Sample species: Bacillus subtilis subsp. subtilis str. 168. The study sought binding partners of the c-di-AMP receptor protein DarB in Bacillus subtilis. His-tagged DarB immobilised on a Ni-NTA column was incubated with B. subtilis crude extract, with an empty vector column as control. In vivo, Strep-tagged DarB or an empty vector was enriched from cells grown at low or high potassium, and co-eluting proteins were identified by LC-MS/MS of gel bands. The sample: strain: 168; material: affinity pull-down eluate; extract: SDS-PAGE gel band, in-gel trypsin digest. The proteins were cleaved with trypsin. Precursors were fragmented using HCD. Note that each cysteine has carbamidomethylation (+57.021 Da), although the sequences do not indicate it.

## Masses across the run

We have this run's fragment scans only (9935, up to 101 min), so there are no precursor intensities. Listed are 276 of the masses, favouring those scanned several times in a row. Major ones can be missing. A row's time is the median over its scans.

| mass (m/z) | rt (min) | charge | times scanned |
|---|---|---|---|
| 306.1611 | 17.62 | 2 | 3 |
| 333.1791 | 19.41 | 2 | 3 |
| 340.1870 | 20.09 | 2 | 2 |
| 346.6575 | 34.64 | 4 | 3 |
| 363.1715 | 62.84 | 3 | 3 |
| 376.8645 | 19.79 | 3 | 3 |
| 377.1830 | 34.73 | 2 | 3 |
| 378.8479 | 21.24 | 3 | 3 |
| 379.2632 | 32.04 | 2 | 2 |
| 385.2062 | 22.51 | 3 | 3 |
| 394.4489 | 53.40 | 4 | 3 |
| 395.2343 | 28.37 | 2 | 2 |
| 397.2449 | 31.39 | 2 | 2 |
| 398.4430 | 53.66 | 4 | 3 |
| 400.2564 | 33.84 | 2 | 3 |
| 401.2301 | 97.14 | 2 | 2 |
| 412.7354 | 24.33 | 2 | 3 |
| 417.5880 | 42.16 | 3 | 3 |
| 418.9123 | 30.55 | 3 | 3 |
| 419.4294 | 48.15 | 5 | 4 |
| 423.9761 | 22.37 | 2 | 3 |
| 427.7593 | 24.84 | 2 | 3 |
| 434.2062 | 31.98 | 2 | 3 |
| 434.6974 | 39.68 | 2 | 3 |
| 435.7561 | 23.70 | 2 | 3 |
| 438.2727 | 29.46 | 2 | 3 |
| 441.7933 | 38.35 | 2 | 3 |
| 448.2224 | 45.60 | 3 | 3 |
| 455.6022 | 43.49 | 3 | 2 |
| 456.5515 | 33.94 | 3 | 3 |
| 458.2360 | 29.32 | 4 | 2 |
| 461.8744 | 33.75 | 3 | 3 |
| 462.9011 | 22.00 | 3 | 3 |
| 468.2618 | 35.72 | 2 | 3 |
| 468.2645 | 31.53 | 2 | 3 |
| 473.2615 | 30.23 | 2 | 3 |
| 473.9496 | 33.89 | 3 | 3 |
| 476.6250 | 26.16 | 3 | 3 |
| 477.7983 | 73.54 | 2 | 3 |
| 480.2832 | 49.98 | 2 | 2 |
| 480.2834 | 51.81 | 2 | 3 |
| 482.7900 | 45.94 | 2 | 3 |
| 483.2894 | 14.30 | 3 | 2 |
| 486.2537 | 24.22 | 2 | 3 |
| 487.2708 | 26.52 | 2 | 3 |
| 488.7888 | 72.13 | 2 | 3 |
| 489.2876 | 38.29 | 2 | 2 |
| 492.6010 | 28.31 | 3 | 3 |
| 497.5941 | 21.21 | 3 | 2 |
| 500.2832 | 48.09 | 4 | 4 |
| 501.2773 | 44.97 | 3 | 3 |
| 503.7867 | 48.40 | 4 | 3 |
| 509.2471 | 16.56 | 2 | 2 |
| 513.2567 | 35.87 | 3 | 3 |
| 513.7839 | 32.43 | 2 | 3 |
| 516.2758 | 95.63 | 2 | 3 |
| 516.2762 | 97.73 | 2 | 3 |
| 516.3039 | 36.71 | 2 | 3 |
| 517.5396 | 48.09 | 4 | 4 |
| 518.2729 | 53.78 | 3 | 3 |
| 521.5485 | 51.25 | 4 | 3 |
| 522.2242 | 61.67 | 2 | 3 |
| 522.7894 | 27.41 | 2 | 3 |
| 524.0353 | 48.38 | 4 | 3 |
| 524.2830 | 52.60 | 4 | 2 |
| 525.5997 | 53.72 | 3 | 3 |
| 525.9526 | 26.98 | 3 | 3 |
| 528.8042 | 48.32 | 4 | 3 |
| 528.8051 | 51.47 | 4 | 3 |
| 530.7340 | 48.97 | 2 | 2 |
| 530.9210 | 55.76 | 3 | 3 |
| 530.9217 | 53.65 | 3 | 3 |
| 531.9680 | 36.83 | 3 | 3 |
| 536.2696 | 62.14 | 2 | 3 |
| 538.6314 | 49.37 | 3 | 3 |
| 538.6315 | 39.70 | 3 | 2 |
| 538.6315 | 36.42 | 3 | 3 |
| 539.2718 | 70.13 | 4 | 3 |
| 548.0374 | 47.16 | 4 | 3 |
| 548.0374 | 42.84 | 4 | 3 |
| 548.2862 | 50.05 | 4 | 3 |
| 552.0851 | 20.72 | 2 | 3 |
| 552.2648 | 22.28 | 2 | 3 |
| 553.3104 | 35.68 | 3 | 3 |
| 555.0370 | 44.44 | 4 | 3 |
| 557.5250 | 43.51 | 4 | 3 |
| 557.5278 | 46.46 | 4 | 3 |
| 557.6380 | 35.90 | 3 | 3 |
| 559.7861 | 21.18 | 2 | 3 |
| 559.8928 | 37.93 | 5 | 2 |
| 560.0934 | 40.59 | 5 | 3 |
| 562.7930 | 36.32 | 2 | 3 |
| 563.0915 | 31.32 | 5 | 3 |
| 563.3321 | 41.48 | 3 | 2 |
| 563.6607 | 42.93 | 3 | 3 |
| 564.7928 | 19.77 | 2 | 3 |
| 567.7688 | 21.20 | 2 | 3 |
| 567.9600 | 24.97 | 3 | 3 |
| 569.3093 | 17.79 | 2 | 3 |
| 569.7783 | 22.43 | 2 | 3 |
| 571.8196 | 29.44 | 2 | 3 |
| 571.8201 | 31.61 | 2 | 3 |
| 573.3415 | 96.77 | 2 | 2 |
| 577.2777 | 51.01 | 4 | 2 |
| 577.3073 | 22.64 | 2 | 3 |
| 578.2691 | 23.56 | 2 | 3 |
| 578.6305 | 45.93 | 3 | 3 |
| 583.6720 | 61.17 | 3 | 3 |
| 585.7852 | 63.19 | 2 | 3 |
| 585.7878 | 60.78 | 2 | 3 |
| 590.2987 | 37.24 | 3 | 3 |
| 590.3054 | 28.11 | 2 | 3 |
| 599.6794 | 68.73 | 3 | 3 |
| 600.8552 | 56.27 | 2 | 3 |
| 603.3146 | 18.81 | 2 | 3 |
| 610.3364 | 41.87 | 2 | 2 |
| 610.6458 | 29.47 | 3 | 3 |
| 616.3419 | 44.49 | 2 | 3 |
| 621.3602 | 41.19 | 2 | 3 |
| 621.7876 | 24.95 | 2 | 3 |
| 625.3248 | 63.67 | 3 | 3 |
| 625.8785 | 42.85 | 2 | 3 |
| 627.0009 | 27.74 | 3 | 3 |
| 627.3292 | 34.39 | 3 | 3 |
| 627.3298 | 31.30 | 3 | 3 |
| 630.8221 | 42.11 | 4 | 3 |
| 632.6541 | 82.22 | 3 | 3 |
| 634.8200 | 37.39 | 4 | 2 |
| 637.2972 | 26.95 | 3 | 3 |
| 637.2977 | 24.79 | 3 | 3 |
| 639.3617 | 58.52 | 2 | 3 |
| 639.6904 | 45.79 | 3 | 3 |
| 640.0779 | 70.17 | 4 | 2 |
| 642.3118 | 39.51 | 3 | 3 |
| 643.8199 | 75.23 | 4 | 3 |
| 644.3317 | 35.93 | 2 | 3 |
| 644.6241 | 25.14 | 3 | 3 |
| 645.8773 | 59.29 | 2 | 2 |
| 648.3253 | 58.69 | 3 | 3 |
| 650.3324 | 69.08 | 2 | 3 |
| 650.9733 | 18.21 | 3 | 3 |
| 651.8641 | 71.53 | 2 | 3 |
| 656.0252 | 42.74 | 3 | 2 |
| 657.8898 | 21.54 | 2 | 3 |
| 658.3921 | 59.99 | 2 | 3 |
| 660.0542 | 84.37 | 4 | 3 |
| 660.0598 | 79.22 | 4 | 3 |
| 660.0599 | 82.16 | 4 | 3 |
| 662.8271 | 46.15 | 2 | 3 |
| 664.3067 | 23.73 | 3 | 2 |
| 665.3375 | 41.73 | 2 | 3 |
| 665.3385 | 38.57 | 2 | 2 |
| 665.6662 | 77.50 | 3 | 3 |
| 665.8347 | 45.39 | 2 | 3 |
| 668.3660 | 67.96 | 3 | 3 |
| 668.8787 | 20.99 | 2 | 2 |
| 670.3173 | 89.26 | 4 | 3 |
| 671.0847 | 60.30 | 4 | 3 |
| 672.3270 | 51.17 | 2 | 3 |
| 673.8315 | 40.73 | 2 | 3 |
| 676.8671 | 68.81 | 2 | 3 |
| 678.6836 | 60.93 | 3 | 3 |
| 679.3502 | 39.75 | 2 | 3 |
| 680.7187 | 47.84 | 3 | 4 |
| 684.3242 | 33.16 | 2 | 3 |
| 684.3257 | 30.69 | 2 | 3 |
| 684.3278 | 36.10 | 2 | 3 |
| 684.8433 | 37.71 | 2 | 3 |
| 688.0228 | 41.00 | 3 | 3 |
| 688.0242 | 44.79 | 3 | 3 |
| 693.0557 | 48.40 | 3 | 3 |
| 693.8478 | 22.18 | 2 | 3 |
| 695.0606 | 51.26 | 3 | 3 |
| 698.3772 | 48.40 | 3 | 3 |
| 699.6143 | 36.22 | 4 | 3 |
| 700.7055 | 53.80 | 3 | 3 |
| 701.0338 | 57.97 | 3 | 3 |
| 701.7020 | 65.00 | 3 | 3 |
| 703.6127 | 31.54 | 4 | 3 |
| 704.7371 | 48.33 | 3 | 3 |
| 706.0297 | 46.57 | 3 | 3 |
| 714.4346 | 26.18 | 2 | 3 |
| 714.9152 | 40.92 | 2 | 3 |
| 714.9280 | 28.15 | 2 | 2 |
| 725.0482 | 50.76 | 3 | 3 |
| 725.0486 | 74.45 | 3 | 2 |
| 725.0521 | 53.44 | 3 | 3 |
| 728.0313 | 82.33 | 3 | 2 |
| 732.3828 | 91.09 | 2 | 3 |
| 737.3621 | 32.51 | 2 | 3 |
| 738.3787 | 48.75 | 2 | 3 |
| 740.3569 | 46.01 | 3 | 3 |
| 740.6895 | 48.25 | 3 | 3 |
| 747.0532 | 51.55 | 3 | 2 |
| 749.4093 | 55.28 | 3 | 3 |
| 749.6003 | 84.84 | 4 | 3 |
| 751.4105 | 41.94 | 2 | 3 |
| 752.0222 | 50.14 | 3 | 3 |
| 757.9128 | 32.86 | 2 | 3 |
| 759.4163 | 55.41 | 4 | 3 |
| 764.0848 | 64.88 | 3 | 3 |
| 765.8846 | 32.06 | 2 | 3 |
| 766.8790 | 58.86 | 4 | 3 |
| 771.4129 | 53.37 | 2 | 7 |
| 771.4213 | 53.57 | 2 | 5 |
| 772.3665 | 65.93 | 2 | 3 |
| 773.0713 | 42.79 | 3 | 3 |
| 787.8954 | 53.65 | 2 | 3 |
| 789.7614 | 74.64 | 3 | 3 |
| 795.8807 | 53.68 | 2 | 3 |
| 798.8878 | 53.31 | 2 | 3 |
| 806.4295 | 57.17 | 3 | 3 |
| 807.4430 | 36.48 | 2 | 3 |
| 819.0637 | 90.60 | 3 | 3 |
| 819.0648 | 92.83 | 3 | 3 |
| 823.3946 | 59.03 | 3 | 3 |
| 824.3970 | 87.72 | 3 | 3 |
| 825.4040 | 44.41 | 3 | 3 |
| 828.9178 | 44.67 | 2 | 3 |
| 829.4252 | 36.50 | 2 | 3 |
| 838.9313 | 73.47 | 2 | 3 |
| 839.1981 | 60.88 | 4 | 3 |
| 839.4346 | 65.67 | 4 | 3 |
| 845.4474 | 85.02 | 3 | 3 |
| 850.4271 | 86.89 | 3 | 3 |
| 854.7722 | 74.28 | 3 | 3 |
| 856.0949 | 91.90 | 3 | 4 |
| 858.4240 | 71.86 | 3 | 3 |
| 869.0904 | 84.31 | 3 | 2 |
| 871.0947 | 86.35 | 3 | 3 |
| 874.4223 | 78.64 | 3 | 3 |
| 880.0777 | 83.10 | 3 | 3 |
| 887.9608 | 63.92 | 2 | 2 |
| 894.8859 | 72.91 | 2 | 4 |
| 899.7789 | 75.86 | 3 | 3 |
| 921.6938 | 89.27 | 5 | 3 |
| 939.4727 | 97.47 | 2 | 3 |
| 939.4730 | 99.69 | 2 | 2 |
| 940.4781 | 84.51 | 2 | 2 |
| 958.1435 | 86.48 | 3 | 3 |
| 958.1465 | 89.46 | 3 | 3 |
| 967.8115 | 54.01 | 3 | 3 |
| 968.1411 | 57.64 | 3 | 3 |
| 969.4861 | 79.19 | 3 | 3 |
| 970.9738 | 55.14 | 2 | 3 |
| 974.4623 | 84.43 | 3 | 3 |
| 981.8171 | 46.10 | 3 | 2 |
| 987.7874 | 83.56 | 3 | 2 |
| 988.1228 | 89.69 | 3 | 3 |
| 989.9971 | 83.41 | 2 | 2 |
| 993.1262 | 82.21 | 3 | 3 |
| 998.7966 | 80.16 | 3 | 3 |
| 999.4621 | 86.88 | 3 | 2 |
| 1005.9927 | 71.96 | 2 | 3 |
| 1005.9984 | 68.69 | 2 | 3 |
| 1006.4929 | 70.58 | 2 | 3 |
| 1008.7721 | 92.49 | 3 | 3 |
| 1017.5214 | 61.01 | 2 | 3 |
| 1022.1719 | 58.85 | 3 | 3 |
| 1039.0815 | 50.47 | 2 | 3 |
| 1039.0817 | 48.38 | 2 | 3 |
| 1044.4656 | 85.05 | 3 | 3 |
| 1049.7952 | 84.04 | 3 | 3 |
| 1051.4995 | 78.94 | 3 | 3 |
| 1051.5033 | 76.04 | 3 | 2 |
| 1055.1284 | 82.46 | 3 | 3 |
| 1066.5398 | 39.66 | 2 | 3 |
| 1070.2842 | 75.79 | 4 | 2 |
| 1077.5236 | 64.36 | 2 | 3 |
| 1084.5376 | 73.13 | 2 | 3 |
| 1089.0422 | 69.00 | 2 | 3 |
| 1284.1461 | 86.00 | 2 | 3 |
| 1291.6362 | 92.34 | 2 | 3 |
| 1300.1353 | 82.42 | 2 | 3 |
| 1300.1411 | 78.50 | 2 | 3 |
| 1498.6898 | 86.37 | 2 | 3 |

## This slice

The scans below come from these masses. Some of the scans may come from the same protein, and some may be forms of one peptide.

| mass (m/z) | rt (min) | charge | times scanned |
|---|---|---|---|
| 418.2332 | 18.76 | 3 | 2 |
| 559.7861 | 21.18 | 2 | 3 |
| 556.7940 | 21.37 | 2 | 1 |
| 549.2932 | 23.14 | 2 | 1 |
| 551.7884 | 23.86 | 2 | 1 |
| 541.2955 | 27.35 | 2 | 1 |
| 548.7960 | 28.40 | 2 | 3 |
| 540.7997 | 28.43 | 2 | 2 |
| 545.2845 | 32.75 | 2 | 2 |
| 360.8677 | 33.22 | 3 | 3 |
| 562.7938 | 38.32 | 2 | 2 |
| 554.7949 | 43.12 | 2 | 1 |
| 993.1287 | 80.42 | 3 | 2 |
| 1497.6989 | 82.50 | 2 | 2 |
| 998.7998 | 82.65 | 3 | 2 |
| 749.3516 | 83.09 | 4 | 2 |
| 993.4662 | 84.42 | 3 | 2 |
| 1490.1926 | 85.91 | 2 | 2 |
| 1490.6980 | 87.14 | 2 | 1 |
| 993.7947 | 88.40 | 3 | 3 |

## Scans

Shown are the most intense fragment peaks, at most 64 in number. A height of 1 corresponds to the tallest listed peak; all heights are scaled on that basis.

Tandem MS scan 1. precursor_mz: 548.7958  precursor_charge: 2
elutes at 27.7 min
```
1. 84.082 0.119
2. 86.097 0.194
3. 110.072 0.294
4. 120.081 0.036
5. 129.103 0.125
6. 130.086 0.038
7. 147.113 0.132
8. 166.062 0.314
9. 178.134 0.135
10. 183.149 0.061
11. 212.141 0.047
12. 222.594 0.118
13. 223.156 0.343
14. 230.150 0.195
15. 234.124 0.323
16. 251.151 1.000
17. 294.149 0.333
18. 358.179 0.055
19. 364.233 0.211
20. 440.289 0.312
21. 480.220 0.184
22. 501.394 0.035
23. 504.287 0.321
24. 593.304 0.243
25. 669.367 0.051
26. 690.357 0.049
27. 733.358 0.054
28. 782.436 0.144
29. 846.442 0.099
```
Fragment assignments: 147.113: y1 +K | 294.149: y2 +M[Oxidation] | 504.287: y4 +PI | 733.358: y6 +ND | 846.442: y7 +I | 251.151: b2 +LH | 364.233: b3 +I | 593.304: b5 +ND | 690.357: b6 +P | 129.103: y1-H2O | 130.086: y1-NH3 | 230.150: y2-CH4SO | 440.289: y4-CH4SO | 358.179: y6-H2O++ | 223.156: a2 | 480.220: internal HIND | 84.082: immonium K-NH3 | 86.097: immonium L/I | 110.072: immonium H
Hits:
* LHINDPIM[Oxidation]K	0.99

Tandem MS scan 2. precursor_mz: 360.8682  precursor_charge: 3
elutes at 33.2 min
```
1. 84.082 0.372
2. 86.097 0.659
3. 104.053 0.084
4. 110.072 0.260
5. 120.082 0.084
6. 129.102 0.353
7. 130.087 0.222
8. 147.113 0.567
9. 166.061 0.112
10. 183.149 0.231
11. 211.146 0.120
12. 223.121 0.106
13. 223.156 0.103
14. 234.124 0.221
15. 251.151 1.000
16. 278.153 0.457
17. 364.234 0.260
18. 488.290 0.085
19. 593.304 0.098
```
Relative to scan 1, the neutral mass is about 15.99 Da lighter. Shared peaks include that scan's b2, b3, b5 and y1. Shifted by that mass: scan 1's y2 to 278.153, y4 to 488.290.
Fragment assignments: 147.113: y1 +K | 278.153: y2 +M | 488.290: y4 +PI | 251.151: b2 +LH | 364.234: b3 +I | 593.304: b5 +ND | 129.102: y1-H2O | 130.087: y1-NH3 | 223.156: a2 | 183.149: internal PI-CO | 211.146: internal PI | 84.082: immonium K-NH3 | 86.097: immonium L/I | 104.053: immonium M | 110.072: immonium H
Hits:
* LHINDPIMK	0.99

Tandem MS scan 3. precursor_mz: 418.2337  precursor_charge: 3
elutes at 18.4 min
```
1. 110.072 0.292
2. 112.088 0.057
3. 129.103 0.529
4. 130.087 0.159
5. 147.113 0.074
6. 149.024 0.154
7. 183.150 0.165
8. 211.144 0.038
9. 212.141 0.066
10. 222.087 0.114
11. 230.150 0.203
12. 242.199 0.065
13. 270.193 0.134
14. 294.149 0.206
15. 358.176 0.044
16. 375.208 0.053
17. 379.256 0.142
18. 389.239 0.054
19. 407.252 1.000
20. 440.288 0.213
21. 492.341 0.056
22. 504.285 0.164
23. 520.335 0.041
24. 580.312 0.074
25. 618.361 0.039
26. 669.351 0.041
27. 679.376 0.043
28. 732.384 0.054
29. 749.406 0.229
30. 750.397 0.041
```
Against scan 1, this peptide measures about 156.10 Da heavier. Recurring here: that scan's y1, y2 and y4. Shifted by that mass: scan 1's b2 to 407.252 (b3 here), b3 to 520.335 (b4 here), b5 to 749.406 (b6 here).
Fragment assignments: 147.113: y1 +K | 294.149: y2 +M[Oxidation] | 504.285: y4 +PI | 270.193: b2 +RL | 407.252: b3 +H | 520.335: b4 +I | 749.406: b6 +ND | 375.208: b6++ | 129.103: y1-H2O | 130.087: y1-NH3 | 230.150: y2-CH4SO | 440.288: y4-CH4SO | 358.176: y6-H2O++ | 389.239: b3-H2O | 732.384: b6-NH3 | 242.199: a2 | 379.256: a3 | 492.341: a4 | 183.150: internal PI-CO | 211.144: internal PI | 110.072: immonium H | 112.088: immonium R-NH3
Hits:
* RLHINDPIM[Oxidation]K	0.99

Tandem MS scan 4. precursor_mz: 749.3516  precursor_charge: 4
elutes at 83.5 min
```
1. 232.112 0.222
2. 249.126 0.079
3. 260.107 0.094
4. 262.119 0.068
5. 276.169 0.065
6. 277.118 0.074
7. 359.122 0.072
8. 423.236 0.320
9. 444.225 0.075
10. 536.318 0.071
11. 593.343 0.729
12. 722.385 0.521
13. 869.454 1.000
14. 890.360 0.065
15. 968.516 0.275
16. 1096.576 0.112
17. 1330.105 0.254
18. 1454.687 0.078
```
Fragment assignments: 276.169: y2 +TR | 423.236: y3 +F | 536.318: y4 +I | 593.343: y5 +G | 722.385: y6 +E | 869.454: y7 +F | 968.516: y8 +V | 1096.576: y9 +Q | 1454.687: y12 +NDE | 262.119: b3 +GFG | 444.225: b5-CH4SO | 232.112: internal VC-CO | 260.107: internal VC | 277.118: internal FE | 359.122: internal END
Hits:
* GFGM[Oxidation]VINNGFVCVENDEQVFEGIFTR	0.90

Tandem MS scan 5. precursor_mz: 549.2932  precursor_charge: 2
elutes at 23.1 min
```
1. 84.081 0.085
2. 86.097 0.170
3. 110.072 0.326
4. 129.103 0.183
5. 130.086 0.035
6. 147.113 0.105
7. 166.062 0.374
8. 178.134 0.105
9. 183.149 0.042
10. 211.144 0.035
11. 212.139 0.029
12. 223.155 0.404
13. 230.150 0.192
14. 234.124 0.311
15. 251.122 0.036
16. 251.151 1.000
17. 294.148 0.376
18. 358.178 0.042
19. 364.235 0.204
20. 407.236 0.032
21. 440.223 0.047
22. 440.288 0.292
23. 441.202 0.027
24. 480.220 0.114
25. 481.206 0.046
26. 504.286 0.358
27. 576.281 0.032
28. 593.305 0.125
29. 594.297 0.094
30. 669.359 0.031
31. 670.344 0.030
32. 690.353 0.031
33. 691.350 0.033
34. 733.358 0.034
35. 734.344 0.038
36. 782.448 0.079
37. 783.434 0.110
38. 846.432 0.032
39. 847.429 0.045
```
Fragment assignments: 147.113: y1 +K | 294.148: y2 +M[Oxidation] | 407.236: y3 +I | 504.286: y4 +P | 734.344: y6 +DD | 847.429: y7 +I | 251.151: b2 +LH | 364.235: b3 +I | 594.297: b5 +DD | 691.350: b6 +P | 129.103: y1-H2O | 130.086: y1-NH3 | 230.150: y2-CH4SO | 440.288: y4-CH4SO | 670.344: y6-CH4SO | 576.281: b5-H2O | 223.155: a2 | 183.149: internal PI-CO | 211.144: internal PI | 358.178: internal PIM[Oxidation] | 441.202: internal IDDP | 481.206: internal HIDD | 84.081: immonium K-NH3 | 86.097: immonium L/I | 110.072: immonium H
Hits:
* LHIDDPIM[Oxidation]K	0.85
* something unlisted	0.15

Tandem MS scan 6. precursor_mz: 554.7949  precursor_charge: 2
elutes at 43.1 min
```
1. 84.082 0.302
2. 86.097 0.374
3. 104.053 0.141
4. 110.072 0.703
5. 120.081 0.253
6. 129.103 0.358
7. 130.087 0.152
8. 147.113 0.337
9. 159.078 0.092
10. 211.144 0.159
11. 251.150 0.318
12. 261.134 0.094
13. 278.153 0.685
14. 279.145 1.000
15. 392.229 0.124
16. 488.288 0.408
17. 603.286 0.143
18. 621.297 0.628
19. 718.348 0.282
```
Relative to scan 2, this peptide measures about 27.99 Da heavier. Recurring here: scan 2's y1, y2 and y4. Shifted by that mass: that scan's b2 to 279.145, b3 to 392.229, b5 to 621.297.
Fragment assignments: 147.113: y1 +K | 278.153: y2 +M | 488.288: y4 +PI | 279.145: b2 +[Formyl]-LH | 392.229: b3 +I | 621.297: b5 +ND | 718.348: b6 +P | 129.103: y1-H2O | 130.087: y1-NH3 | 261.134: b2-H2O | 603.286: b5-H2O | 251.150: a2 | 211.144: internal PI | 84.082: immonium K-NH3 | 86.097: immonium L/I | 104.053: immonium M | 110.072: immonium H
Hits:
* [Formyl]-LHINDPIMK	0.90

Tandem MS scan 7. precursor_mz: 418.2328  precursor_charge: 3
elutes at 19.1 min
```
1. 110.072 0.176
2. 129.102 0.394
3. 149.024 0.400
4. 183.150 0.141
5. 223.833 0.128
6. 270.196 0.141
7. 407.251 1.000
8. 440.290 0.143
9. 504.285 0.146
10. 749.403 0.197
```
The same precursor as scan 3. Recurring here: that scan's b2, b3, b6 and y4.
Fragment assignments: 504.285: y4 | 270.196: b2 +RL | 407.251: b3 +H | 749.403: b6 +IND | 129.102: y1-H2O | 440.290: y4-CH4SO | 110.072: immonium H
Hits:
* RLHINDPIM[Oxidation]K	0.80
* something unlisted	0.20

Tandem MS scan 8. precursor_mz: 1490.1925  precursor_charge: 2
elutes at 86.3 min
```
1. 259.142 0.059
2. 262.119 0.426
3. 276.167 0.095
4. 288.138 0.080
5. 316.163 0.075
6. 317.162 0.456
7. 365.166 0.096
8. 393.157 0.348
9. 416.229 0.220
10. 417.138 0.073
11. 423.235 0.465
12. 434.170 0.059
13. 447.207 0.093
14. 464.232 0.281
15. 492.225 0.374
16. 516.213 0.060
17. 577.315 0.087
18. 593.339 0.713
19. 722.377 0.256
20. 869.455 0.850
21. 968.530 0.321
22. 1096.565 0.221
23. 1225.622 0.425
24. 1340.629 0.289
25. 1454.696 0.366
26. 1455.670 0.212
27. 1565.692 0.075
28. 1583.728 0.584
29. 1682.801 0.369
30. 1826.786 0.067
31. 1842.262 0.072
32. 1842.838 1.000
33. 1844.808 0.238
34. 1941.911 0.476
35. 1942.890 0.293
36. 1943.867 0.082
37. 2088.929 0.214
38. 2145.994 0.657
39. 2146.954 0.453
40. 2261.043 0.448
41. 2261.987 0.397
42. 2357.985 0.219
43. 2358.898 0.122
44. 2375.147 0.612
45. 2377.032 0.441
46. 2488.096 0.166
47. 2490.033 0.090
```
Against scan 4, the neutral mass is about 15.01 Da lighter. The peaks in common include that scan's y2, y3, y5, y6, y7, y8, y9 and y12.
Fragment assignments: 276.167: y2 +TR | 423.235: y3 +F | 593.339: y5 +GI | 722.377: y6 +E | 869.455: y7 +F | 968.530: y8 +V | 1096.565: y9 +Q | 1225.622: y10 +E | 1340.629: y11 +D | 1454.696: y12 +N | 1583.728: y13 +E | 1682.801: y14 +V | 1842.838: y15 +C | 1941.911: y16 +V | 2088.929: y17 +F | 2145.994: y18 +G | 2261.043: y19 +N[Deamidated] | 2488.096: y21 +IN | 262.119: b3 +GFG | 393.157: b4 +M | 492.225: b5 +V | 259.142: y2-NH3 | 1565.692: y13-H2O | 365.166: a4 | 464.232: a5 | 288.138: internal GMV | 434.170: internal NN[Deamidated]GF
Hits:
* GFGMVINN[Deamidated]GFVCVENDEQVFEGIFTR	0.85
* something unlisted	0.15

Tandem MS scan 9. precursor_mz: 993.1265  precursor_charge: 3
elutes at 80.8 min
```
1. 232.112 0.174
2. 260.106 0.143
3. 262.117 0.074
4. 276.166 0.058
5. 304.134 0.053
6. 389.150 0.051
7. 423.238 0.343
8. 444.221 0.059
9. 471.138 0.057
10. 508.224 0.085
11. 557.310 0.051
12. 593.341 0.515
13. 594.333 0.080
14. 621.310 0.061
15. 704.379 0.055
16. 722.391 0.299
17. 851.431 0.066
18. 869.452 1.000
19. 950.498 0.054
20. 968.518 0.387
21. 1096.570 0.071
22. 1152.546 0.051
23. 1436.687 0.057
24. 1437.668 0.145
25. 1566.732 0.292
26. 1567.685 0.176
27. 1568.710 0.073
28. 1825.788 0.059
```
Compared with scan 4, this peptide measures about 17.02 Da lighter. The peaks in common include that scan's b3, y2, y3, y5, y6, y7, y8 and y9. Shifted by that mass: scan 4's y12 to 1437.668.
Fragment assignments: 276.166: y2 +TR | 423.238: y3 +F | 593.341: y5 +GI | 722.391: y6 +E | 869.452: y7 +F | 968.518: y8 +V | 1096.570: y9 +Q | 1437.668: y12 +N[Ammonia-loss]DE | 1566.732: y13 +E | 1825.788: y15 +CV | 262.117: b3 +GFG | 508.224: b5 +M[Oxidation]V | 621.310: b6 +I | 1152.546: b11 | 704.379: y6-H2O | 851.431: y7-H2O | 950.498: y8-H2O | 444.221: b5-CH4SO | 557.310: b6-CH4SO | 232.112: internal VC-CO | 260.106: internal VC | 304.134: internal GM[Oxidation]V | 389.150: internal CVE | 471.138: internal EN[Ammonia-loss]DE
Hits:
* GFGM[Oxidation]VINNGFVCVEN[Ammonia-loss]DEQVFEGIFTR	0.70
* something unlisted	0.30

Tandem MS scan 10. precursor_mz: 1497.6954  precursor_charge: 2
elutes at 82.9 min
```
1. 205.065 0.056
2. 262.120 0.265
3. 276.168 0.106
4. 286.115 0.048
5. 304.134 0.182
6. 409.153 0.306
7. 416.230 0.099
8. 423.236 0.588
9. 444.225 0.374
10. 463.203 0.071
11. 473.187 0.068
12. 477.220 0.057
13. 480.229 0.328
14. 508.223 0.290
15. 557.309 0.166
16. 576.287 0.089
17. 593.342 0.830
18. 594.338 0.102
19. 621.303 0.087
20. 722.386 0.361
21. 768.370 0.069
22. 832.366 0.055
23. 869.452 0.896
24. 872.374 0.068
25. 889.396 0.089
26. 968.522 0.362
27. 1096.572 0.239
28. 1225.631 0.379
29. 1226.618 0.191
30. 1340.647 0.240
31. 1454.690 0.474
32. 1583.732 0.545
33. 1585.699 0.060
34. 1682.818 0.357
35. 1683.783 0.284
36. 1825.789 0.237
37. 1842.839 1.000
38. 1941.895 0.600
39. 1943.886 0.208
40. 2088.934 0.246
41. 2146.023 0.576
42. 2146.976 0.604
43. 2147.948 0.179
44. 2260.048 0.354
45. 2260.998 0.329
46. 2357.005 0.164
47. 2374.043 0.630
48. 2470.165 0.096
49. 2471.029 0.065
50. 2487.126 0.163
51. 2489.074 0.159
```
The same neutral mass as scan 4, in a different charge state. The peaks in common include scan 4's y2, y3, y5, y6, y7, y8, y9 and y12.
Fragment assignments: 276.168: y2 +TR | 423.236: y3 +F | 593.342: y5 +GI | 722.386: y6 +E | 869.452: y7 +F | 968.522: y8 +V | 1096.572: y9 +Q | 1225.631: y10 +E | 1340.647: y11 +D | 1454.690: y12 +N | 1583.732: y13 +E | 1682.818: y14 +V | 1842.839: y15 +C | 1941.895: y16 +V | 2088.934: y17 +F | 2146.023: y18 +G | 2260.048: y19 +N | 2374.043: y20 +N | 2487.126: y21 +I | 262.120: b3 +GFG | 409.153: b4 +M[Oxidation] | 508.223: b5 +V | 621.303: b6 +I | 1825.789: y15-NH3 | 2470.165: y21-NH3 | 444.225: b5-CH4SO | 557.309: b6-CH4SO | 832.366: b8-NH3 | 889.396: b9-NH3 | 480.229: a5 | 205.065: internal GM[Oxidation] | 286.115: internal NNG | 304.134: internal GM[Oxidation]V
Hits:
* GFGM[Oxidation]VINNGFVCVENDEQVFEGIFTR	0.99

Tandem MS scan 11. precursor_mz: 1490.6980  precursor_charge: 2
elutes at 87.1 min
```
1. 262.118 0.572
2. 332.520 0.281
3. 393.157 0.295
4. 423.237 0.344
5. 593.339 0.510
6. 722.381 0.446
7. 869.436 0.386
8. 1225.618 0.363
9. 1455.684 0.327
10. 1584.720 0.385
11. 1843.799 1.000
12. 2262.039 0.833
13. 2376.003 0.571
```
Fragment assignments: 423.237: y3 +FTR | 593.339: y5 +GI | 722.381: y6 +E | 869.436: y7 +F | 1225.618: y10 +EQV | 1455.684: y12 +N[Deamidated]D | 1584.720: y13 +E | 1843.799: y15 +CV | 262.118: b3 +GFG | 393.157: b4 +M
Hits:
* GFGMVINNGFVCVEN[Deamidated]DEQVFEGIFTR selected as M+1	0.90

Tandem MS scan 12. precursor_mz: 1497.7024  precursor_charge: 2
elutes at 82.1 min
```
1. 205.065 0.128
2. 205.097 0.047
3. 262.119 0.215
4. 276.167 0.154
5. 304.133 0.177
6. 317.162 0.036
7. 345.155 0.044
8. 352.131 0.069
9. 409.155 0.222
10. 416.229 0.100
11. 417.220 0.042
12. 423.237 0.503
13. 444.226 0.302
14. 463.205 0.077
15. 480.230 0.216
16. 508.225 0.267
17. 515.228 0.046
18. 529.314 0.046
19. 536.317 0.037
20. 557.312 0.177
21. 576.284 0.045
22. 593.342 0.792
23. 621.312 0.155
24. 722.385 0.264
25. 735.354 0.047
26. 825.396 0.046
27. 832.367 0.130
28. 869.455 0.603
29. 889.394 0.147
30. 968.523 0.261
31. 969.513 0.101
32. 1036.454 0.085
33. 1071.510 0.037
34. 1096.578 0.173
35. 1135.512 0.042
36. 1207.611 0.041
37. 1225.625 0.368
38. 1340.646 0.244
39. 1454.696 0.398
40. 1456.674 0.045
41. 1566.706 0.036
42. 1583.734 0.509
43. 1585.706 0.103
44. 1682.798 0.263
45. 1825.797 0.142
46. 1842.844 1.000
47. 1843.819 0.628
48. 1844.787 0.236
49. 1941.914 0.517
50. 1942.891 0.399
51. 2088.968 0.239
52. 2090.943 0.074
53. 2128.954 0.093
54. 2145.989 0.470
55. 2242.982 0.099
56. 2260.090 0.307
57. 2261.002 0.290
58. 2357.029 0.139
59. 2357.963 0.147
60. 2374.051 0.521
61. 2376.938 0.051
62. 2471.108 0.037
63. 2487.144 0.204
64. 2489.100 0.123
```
Same neutral mass as scan 4, in a different charge state. Recurring here: that scan's y3, y4, y5, y6, y7, y8, y9 and y12.
Fragment assignments: 276.167: y2 +TR | 423.237: y3 +F | 536.317: y4 +I | 593.342: y5 +G | 722.385: y6 +E | 869.455: y7 +F | 968.523: y8 +V | 1096.578: y9 +Q | 1225.625: y10 +E | 1340.646: y11 +D | 1454.696: y12 +N | 1583.734: y13 +E | 1682.798: y14 +V | 1842.844: y15 +C | 1941.914: y16 +V | 2088.968: y17 +F | 2145.989: y18 +G | 2374.051: y20 +NN | 2487.144: y21 +I | 205.097: b2 +GF | 262.119: b3 +G | 409.155: b4 +M[Oxidation] | 508.225: b5 +V | 621.312: b6 +I | 735.354: b7 +N | 1207.611: y10-H2O | 1566.706: y13-NH3 | 1825.797: y15-NH3 | 2128.954: y18-NH3 | 2242.982: y19-NH3 | 2357.029: y20-NH3 | 345.155: b4-CH4SO | 444.226: b5-CH4SO | 557.312: b6-CH4SO | 832.367: b8-NH3 | 889.394: b9-NH3 | 1036.454: b10-NH3 | 1135.512: b11-NH3 | 480.230: a5 | 205.065: internal GM[Oxidation] | 304.133: internal GM[Oxidation]V | 352.131: internal FGM[Oxidation] | 417.220: internal GM[Oxidation]VI
Hits:
* GFGM[Oxidation]VINNGFVCVENDEQVFEGIFTR	0.99

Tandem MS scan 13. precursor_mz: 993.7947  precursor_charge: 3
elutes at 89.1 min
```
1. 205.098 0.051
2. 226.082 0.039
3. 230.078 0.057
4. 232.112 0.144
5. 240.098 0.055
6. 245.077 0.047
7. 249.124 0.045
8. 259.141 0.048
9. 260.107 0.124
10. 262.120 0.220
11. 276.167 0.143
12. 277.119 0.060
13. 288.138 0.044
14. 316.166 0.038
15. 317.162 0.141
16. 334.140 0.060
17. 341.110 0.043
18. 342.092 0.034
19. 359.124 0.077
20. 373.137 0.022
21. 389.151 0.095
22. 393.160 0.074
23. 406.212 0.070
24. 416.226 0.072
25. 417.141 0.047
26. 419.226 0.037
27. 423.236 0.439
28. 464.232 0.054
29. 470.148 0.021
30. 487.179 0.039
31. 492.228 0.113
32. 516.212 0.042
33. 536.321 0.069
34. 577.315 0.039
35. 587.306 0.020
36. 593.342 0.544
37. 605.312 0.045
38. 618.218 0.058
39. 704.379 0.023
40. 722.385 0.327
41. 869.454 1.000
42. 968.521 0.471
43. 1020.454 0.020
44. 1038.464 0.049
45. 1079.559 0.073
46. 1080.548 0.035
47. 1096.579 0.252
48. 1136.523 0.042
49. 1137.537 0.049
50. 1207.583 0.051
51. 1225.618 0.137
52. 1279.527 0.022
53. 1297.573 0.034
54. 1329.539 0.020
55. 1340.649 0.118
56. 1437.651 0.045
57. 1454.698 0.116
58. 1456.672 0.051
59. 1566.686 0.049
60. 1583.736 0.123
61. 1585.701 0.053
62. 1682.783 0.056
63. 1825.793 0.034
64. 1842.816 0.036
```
The same neutral mass as scan 8, in a different charge state, but 3 min later. Recurring here: that scan's y6, y7, y8, y9, y10, y11, y12 and y13.
Fragment assignments: 276.167: y2 +TR | 423.236: y3 +F | 536.321: y4 +I | 593.342: y5 +G | 722.385: y6 +E | 869.454: y7 +F | 968.521: y8 +V | 1096.579: y9 +Q | 1225.618: y10 +E | 1340.649: y11 +D | 1454.698: y12 +N | 1583.736: y13 +E | 205.098: b2 +GF | 262.120: b3 +G | 393.160: b4 +M | 492.228: b5 +V | 605.312: b6 +I | 1038.464: b10 | 1137.537: b11 +V | 1297.573: b12 +C | 259.141: y2-NH3 | 406.212: y3-NH3 | 704.379: y6-H2O | 1079.559: y9-NH3 | 587.306: b6-H2O | 1020.454: b10-H2O | 464.232: a5 | 577.315: a6 | 230.078: internal NN[Deamidated] | 232.112: internal VC-CO | 245.077: internal DE | 249.124: internal FT | 260.107: internal VC | 277.119: internal FE | 288.138: internal GMV | 334.140: internal FEG | 373.137: internal DEQ | 389.151: internal CVE | 487.179: internal NDEQ
Hits:
* GFGMVINN[Deamidated]GFVCVENDEQVFEGIFTR	0.85
* GFGMVIN[Deamidated]NGFVCVENDEQVFEGIFTR	0.10
The peaks do not settle the modification site.

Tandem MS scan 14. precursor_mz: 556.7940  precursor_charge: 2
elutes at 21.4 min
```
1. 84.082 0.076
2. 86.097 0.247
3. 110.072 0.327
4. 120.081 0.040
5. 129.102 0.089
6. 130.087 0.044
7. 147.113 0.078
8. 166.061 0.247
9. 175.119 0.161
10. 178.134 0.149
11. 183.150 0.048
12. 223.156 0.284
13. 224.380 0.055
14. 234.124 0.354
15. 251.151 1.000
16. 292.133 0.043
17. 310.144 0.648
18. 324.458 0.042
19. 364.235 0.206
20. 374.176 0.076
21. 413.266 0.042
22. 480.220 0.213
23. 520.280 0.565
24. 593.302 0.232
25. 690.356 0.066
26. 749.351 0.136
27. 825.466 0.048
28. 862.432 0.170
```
Against scan 2, the neutral mass is about 31.99 Da heavier. Recurring here: that scan's b2, b3, b5 and y1. Moved by the same mass: that scan's y2 to 310.144, y4 to 520.280.
Fragment assignments: 147.113: y1 +K | 310.144: y2 +M[Dioxidation] | 520.280: y4 +PI | 749.351: y6 +ND | 862.432: y7 +I | 251.151: b2 +LH | 364.235: b3 +I | 593.302: b5 +ND | 690.356: b6 +P | 129.102: y1-H2O | 130.087: y1-NH3 | 292.133: y2-H2O | 223.156: a2 | 374.176: internal PIM[Dioxidation] | 480.220: internal HIND | 84.082: immonium K-NH3 | 86.097: immonium L/I | 110.072: immonium H
Hits:
* LHINDPIM[Dioxidation]K	0.90

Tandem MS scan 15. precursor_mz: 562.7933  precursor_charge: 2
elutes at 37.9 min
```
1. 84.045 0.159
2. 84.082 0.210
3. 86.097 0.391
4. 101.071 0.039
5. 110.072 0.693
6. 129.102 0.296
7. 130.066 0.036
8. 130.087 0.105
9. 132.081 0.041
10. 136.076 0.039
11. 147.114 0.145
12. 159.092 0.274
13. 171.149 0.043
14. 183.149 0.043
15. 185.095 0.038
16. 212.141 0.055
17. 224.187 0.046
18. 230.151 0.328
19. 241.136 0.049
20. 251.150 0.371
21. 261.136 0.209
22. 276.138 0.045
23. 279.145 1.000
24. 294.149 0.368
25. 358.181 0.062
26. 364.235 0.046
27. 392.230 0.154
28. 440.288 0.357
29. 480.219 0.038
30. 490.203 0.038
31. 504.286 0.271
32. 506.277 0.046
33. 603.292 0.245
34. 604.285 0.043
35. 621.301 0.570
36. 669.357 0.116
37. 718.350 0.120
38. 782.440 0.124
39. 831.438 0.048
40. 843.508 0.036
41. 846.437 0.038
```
Compared with scan 6, this peptide measures about 16.00 Da heavier. Shared peaks include that scan's b2, b3, b5, b6 and y1. Moved by the same mass: that scan's y2 to 294.149, y4 to 504.286.
Fragment assignments: 147.114: y1 +K | 294.149: y2 +M[Oxidation] | 504.286: y4 +PI | 846.437: y7 +IND | 279.145: b2 +[Formyl]-LH | 392.230: b3 +I | 506.277: b4 +N | 621.301: b5 +D | 718.350: b6 +P | 831.438: b7 +I | 129.102: y1-H2O | 130.087: y1-NH3 | 230.151: y2-CH4SO | 276.138: y2-H2O | 440.288: y4-CH4SO | 669.357: y6-CH4SO | 358.181: y6-H2O++ | 782.440: y7-CH4SO | 261.136: b2-H2O | 603.292: b5-H2O | 251.150: a2 | 364.235: a3 | 480.219: internal HIND | 84.082: immonium K-NH3 | 86.097: immonium L/I | 110.072: immonium H
Hits:
* [Formyl]-LHINDPIM[Oxidation]K	0.90

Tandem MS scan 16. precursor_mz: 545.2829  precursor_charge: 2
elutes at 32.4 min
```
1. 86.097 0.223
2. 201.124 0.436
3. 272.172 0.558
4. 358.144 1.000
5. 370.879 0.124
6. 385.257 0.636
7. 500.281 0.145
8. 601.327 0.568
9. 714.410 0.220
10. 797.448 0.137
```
Fragment assignments: 272.172: y2 +PR | 385.257: y3 +I | 500.281: y4 +D | 601.327: y5 +T | 714.410: y6 +L | 797.448: y7-CH4SO | 358.144: b3-H2O | 201.124: a2 | 86.097: immonium L/I
Hits:
* EVM[Oxidation]LTDIPR	0.99

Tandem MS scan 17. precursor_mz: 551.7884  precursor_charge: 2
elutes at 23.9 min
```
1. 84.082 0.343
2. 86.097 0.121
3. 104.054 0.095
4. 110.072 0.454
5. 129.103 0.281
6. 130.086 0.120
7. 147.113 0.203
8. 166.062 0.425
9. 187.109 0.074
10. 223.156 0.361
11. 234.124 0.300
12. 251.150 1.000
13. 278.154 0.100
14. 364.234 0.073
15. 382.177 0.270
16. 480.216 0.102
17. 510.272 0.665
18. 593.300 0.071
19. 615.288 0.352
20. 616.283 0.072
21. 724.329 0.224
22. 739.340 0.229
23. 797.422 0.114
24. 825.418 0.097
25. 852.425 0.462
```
Against scan 2, the neutral mass is about 21.98 Da heavier. Recurring here: that scan's b2, b3, y1 and y2. Shifted by that mass: scan 2's b5 to 615.288.
Fragment assignments: 147.113: y1 +K | 278.154: y2 +M | 739.340: y6 | 852.425: y7 +I | 251.150: b2 +LH | 364.234: b3 +I | 615.288: b5 +ND[Cation:Na] | 825.418: b7 +PI | 129.103: y1-H2O | 130.086: y1-NH3 | 223.156: a2 | 84.082: immonium K-NH3 | 86.097: immonium L/I | 104.054: immonium M | 110.072: immonium H
Hits:
* LHINDPIMK plus a sodium ion in place of a proton (+21.982 Da), site not determined	0.90

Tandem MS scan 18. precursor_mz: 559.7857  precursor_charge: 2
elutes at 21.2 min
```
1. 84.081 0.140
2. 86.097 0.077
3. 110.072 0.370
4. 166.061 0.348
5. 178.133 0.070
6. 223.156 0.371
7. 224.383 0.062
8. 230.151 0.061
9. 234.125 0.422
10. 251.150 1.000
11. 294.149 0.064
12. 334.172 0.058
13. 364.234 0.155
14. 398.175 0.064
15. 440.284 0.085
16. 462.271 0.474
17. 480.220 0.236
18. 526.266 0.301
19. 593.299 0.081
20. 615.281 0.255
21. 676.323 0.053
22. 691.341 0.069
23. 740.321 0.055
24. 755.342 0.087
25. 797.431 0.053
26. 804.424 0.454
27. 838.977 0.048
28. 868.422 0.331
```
Relative to scan 17, this peptide measures about 15.99 Da heavier. Shared peaks include scan 17's b2, b3 and b5. Moved by the same mass: scan 17's y2 to 294.149, y6 to 755.342, y7 to 868.422.
Fragment assignments: 294.149: y2 +M[Oxidation]K | 755.342: y6 | 868.422: y7 +I | 251.150: b2 +LH | 364.234: b3 +I | 615.281: b5 +ND[Cation:Na] | 230.151: y2-CH4SO | 440.284: y4-CH4SO | 691.341: y6-CH4SO | 804.424: y7-CH4SO | 223.156: a2 | 84.081: immonium K-NH3 | 86.097: immonium L/I | 110.072: immonium H
Hits:
* LHINDPIM[Oxidation]K plus a sodium ion in place of a proton (+21.982 Da), site not determined	0.90

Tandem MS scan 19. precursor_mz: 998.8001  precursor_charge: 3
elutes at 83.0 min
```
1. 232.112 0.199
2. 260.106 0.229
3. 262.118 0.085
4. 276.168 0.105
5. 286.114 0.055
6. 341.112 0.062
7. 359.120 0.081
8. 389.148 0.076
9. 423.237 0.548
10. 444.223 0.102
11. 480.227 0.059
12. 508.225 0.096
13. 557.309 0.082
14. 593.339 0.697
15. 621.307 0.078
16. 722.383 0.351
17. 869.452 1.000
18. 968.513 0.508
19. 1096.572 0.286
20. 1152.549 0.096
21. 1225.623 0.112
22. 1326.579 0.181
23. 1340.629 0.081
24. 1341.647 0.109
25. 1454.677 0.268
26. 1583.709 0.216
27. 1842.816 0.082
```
Same neutral mass as scan 4, at another charge and at about the same time. The peaks in common include scan 4's y2, y3, y5, y6, y7, y8, y9 and y12.
Fragment assignments: 276.168: y2 +TR | 423.237: y3 +F | 593.339: y5 +GI | 722.383: y6 +E | 869.452: y7 +F | 968.513: y8 +V | 1096.572: y9 +Q | 1225.623: y10 +E | 1340.629: y11 +D | 1454.677: y12 +N | 1583.709: y13 +E | 1842.816: y15 +CV | 262.118: b3 +GFG | 508.225: b5 +M[Oxidation]V | 621.307: b6 +I | 1152.549: b11 | 444.223: b5-CH4SO | 557.309: b6-CH4SO | 480.227: a5 | 232.112: internal VC-CO | 260.106: internal VC | 286.114: internal NNG | 359.120: internal END | 389.148: internal CVE
Hits:
* GFGM[Oxidation]VINNGFVCVENDEQVFEGIFTR	0.99

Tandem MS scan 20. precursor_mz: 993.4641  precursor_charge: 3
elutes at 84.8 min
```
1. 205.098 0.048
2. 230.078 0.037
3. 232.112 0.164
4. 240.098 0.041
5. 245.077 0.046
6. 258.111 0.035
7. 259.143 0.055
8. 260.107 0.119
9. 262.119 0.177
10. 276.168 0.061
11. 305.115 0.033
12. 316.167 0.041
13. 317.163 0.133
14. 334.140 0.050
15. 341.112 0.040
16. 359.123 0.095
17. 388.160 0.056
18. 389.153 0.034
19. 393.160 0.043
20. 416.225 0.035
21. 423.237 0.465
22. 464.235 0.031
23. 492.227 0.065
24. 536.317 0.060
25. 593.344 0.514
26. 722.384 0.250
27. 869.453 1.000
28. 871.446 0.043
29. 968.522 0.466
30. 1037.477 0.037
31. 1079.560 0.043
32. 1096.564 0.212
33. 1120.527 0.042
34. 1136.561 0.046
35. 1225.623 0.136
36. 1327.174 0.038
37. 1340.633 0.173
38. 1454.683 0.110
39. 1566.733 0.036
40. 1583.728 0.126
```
Compared with scan 13, this peptide measures about 0.99 Da lighter. The peaks in common include that scan's y5, y6, y7, y8, y10, y11, y12 and y13. Moved by the same mass: that scan's b10 to 1037.477, b11 to 1136.561.
Fragment assignments: 276.168: y2 +TR | 423.237: y3 +F | 536.317: y4 +I | 593.344: y5 +G | 722.384: y6 +E | 869.453: y7 +F | 968.522: y8 +V | 1225.623: y10 +EQ | 1340.633: y11 +D | 1454.683: y12 +N | 1583.728: y13 +E | 205.098: b2 +GF | 262.119: b3 +G | 393.160: b4 +M | 492.227: b5 +V | 1037.477: b10 | 1136.561: b11 +V | 259.143: y2-NH3 | 1079.560: y9-NH3 | 464.235: a5 | 230.078: internal ND | 232.112: internal VC-CO | 240.098: internal EQ-H2O | 245.077: internal DE | 258.111: internal EQ | 260.107: internal VC | 334.140: internal FEG | 341.112: internal END-H2O | 359.123: internal END
Hits:
* GFGMVINNGFVCVENDEQVFEGIFTR	0.99

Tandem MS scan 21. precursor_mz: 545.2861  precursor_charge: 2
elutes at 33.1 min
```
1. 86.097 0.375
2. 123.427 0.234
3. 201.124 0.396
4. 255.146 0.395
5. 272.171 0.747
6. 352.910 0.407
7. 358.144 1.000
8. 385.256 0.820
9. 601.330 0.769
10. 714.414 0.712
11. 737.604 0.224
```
Same precursor as scan 16. Recurring here: scan 16's y2, y3, y5 and y6.
Fragment assignments: 272.171: y2 +PR | 385.256: y3 +I | 601.330: y5 +TD | 714.414: y6 +L | 255.146: y2-NH3 | 358.144: b3-H2O | 201.124: a2 | 86.097: immonium L/I
Hits:
* EVM[Oxidation]LTDIPR	0.99

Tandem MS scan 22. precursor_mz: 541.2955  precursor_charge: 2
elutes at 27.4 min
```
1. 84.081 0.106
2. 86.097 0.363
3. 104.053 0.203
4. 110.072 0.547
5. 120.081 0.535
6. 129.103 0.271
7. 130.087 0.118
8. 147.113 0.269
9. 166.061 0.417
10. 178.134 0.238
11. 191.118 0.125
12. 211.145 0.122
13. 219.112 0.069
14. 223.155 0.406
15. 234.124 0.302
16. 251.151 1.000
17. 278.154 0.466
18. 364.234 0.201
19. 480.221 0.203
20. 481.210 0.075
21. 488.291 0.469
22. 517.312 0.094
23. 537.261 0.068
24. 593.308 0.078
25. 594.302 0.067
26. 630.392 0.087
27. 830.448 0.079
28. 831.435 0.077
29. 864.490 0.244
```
Fragment assignments: 147.113: y1 +K | 278.154: y2 +M | 488.291: y4 +PI | 831.435: y7 +IDD | 251.151: b2 +LH | 364.234: b3 +I | 129.103: y1-H2O | 130.087: y1-NH3 | 223.155: a2 | 211.145: internal PI | 84.081: immonium K-NH3 | 86.097: immonium L/I | 104.053: immonium M | 110.072: immonium H
Hits:
* LHIDDPIMK	0.45
* LHINDPIMK selected as M+1	0.45
The evidence is split between these peptides.

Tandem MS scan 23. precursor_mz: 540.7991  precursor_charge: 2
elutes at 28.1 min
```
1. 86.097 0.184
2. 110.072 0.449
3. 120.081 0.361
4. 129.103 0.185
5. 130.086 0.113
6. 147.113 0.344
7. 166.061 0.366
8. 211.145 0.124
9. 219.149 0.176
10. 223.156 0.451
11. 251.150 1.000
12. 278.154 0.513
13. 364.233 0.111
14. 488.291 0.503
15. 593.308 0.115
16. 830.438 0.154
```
The same neutral mass as scan 2, in a different charge state, but 5 min earlier. Recurring here: scan 2's b2, b3, b5, y1, y2 and y4.
Fragment assignments: 147.113: y1 +K | 278.154: y2 +M | 488.291: y4 +PI | 830.438: y7 +IND | 251.150: b2 +LH | 364.233: b3 +I | 593.308: b5 +ND | 129.103: y1-H2O | 130.086: y1-NH3 | 223.156: a2 | 211.145: internal PI | 86.097: immonium L/I | 110.072: immonium H
Hits:
* LHINDPIMK	0.99

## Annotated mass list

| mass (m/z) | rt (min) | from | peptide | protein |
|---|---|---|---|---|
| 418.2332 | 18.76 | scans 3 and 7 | RLHINDPIM[Oxidation]K | darB |
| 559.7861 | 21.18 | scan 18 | LHINDPIM[Oxidation]K + a sodium ion in place of a proton (+21.982 Da) (site open) | darB |
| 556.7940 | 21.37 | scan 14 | LHINDPIM[Dioxidation]K | darB |
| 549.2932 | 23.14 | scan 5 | LHIDDPIM[Oxidation]K | darB (or a close relative) |
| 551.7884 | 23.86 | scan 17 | LHINDPIMK with a sodium ion in place of a proton (+21.982 Da) (unlocalised) | darB |
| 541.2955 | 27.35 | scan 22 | LHIDDPIMK (only a guess) | darB (or a close relative), if the peptide is right |
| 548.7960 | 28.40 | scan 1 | LHINDPIM[Oxidation]K | darB |
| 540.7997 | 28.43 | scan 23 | LHINDPIMK | darB |
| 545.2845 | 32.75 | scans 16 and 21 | EVM[Oxidation]LTDIPR | darB |
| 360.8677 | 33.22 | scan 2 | LHINDPIMK | darB |
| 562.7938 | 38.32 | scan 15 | [Formyl]-LHINDPIM[Oxidation]K | darB |
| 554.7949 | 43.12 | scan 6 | [Formyl]-LHINDPIMK | darB |
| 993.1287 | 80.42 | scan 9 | GFGM[Oxidation]VINNGFVCVEN[Ammonia-loss]DEQVFEGIFTR (uncertain) | darB, if the peptide is right |
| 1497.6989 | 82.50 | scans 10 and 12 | GFGM[Oxidation]VINNGFVCVENDEQVFEGIFTR | darB |
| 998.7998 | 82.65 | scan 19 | GFGM[Oxidation]VINNGFVCVENDEQVFEGIFTR | darB |
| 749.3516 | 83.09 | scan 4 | GFGM[Oxidation]VINNGFVCVENDEQVFEGIFTR | darB |
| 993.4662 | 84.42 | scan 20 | GFGMVINNGFVCVENDEQVFEGIFTR | darB |
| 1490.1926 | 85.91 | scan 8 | GFGMVINN[Deamidated]GFVCVENDEQVFEGIFTR | darB |
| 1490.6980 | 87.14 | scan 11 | GFGMVINNGFVCVEN[Deamidated]DEQVFEGIFTR selected as M+1 | darB |
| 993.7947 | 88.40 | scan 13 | GFGMVINN[Deamidated]GFVCVENDEQVFEGIFTR (site uncertain) | darB |

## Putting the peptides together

- Scans 1, 2, 3, 4, 5, 6, 8, 10, 11, 12, 13, 14, 15, 16, 17, 18, 19, 20, 21 and 23: 5 peptides of Cyclic di-AMP receptor B (darB, O31698). These scans cover residues 88-131 of its 147 residues. 1 of the peptides could also come from a close relative. Scans 7, 9 and 22 may belong here too.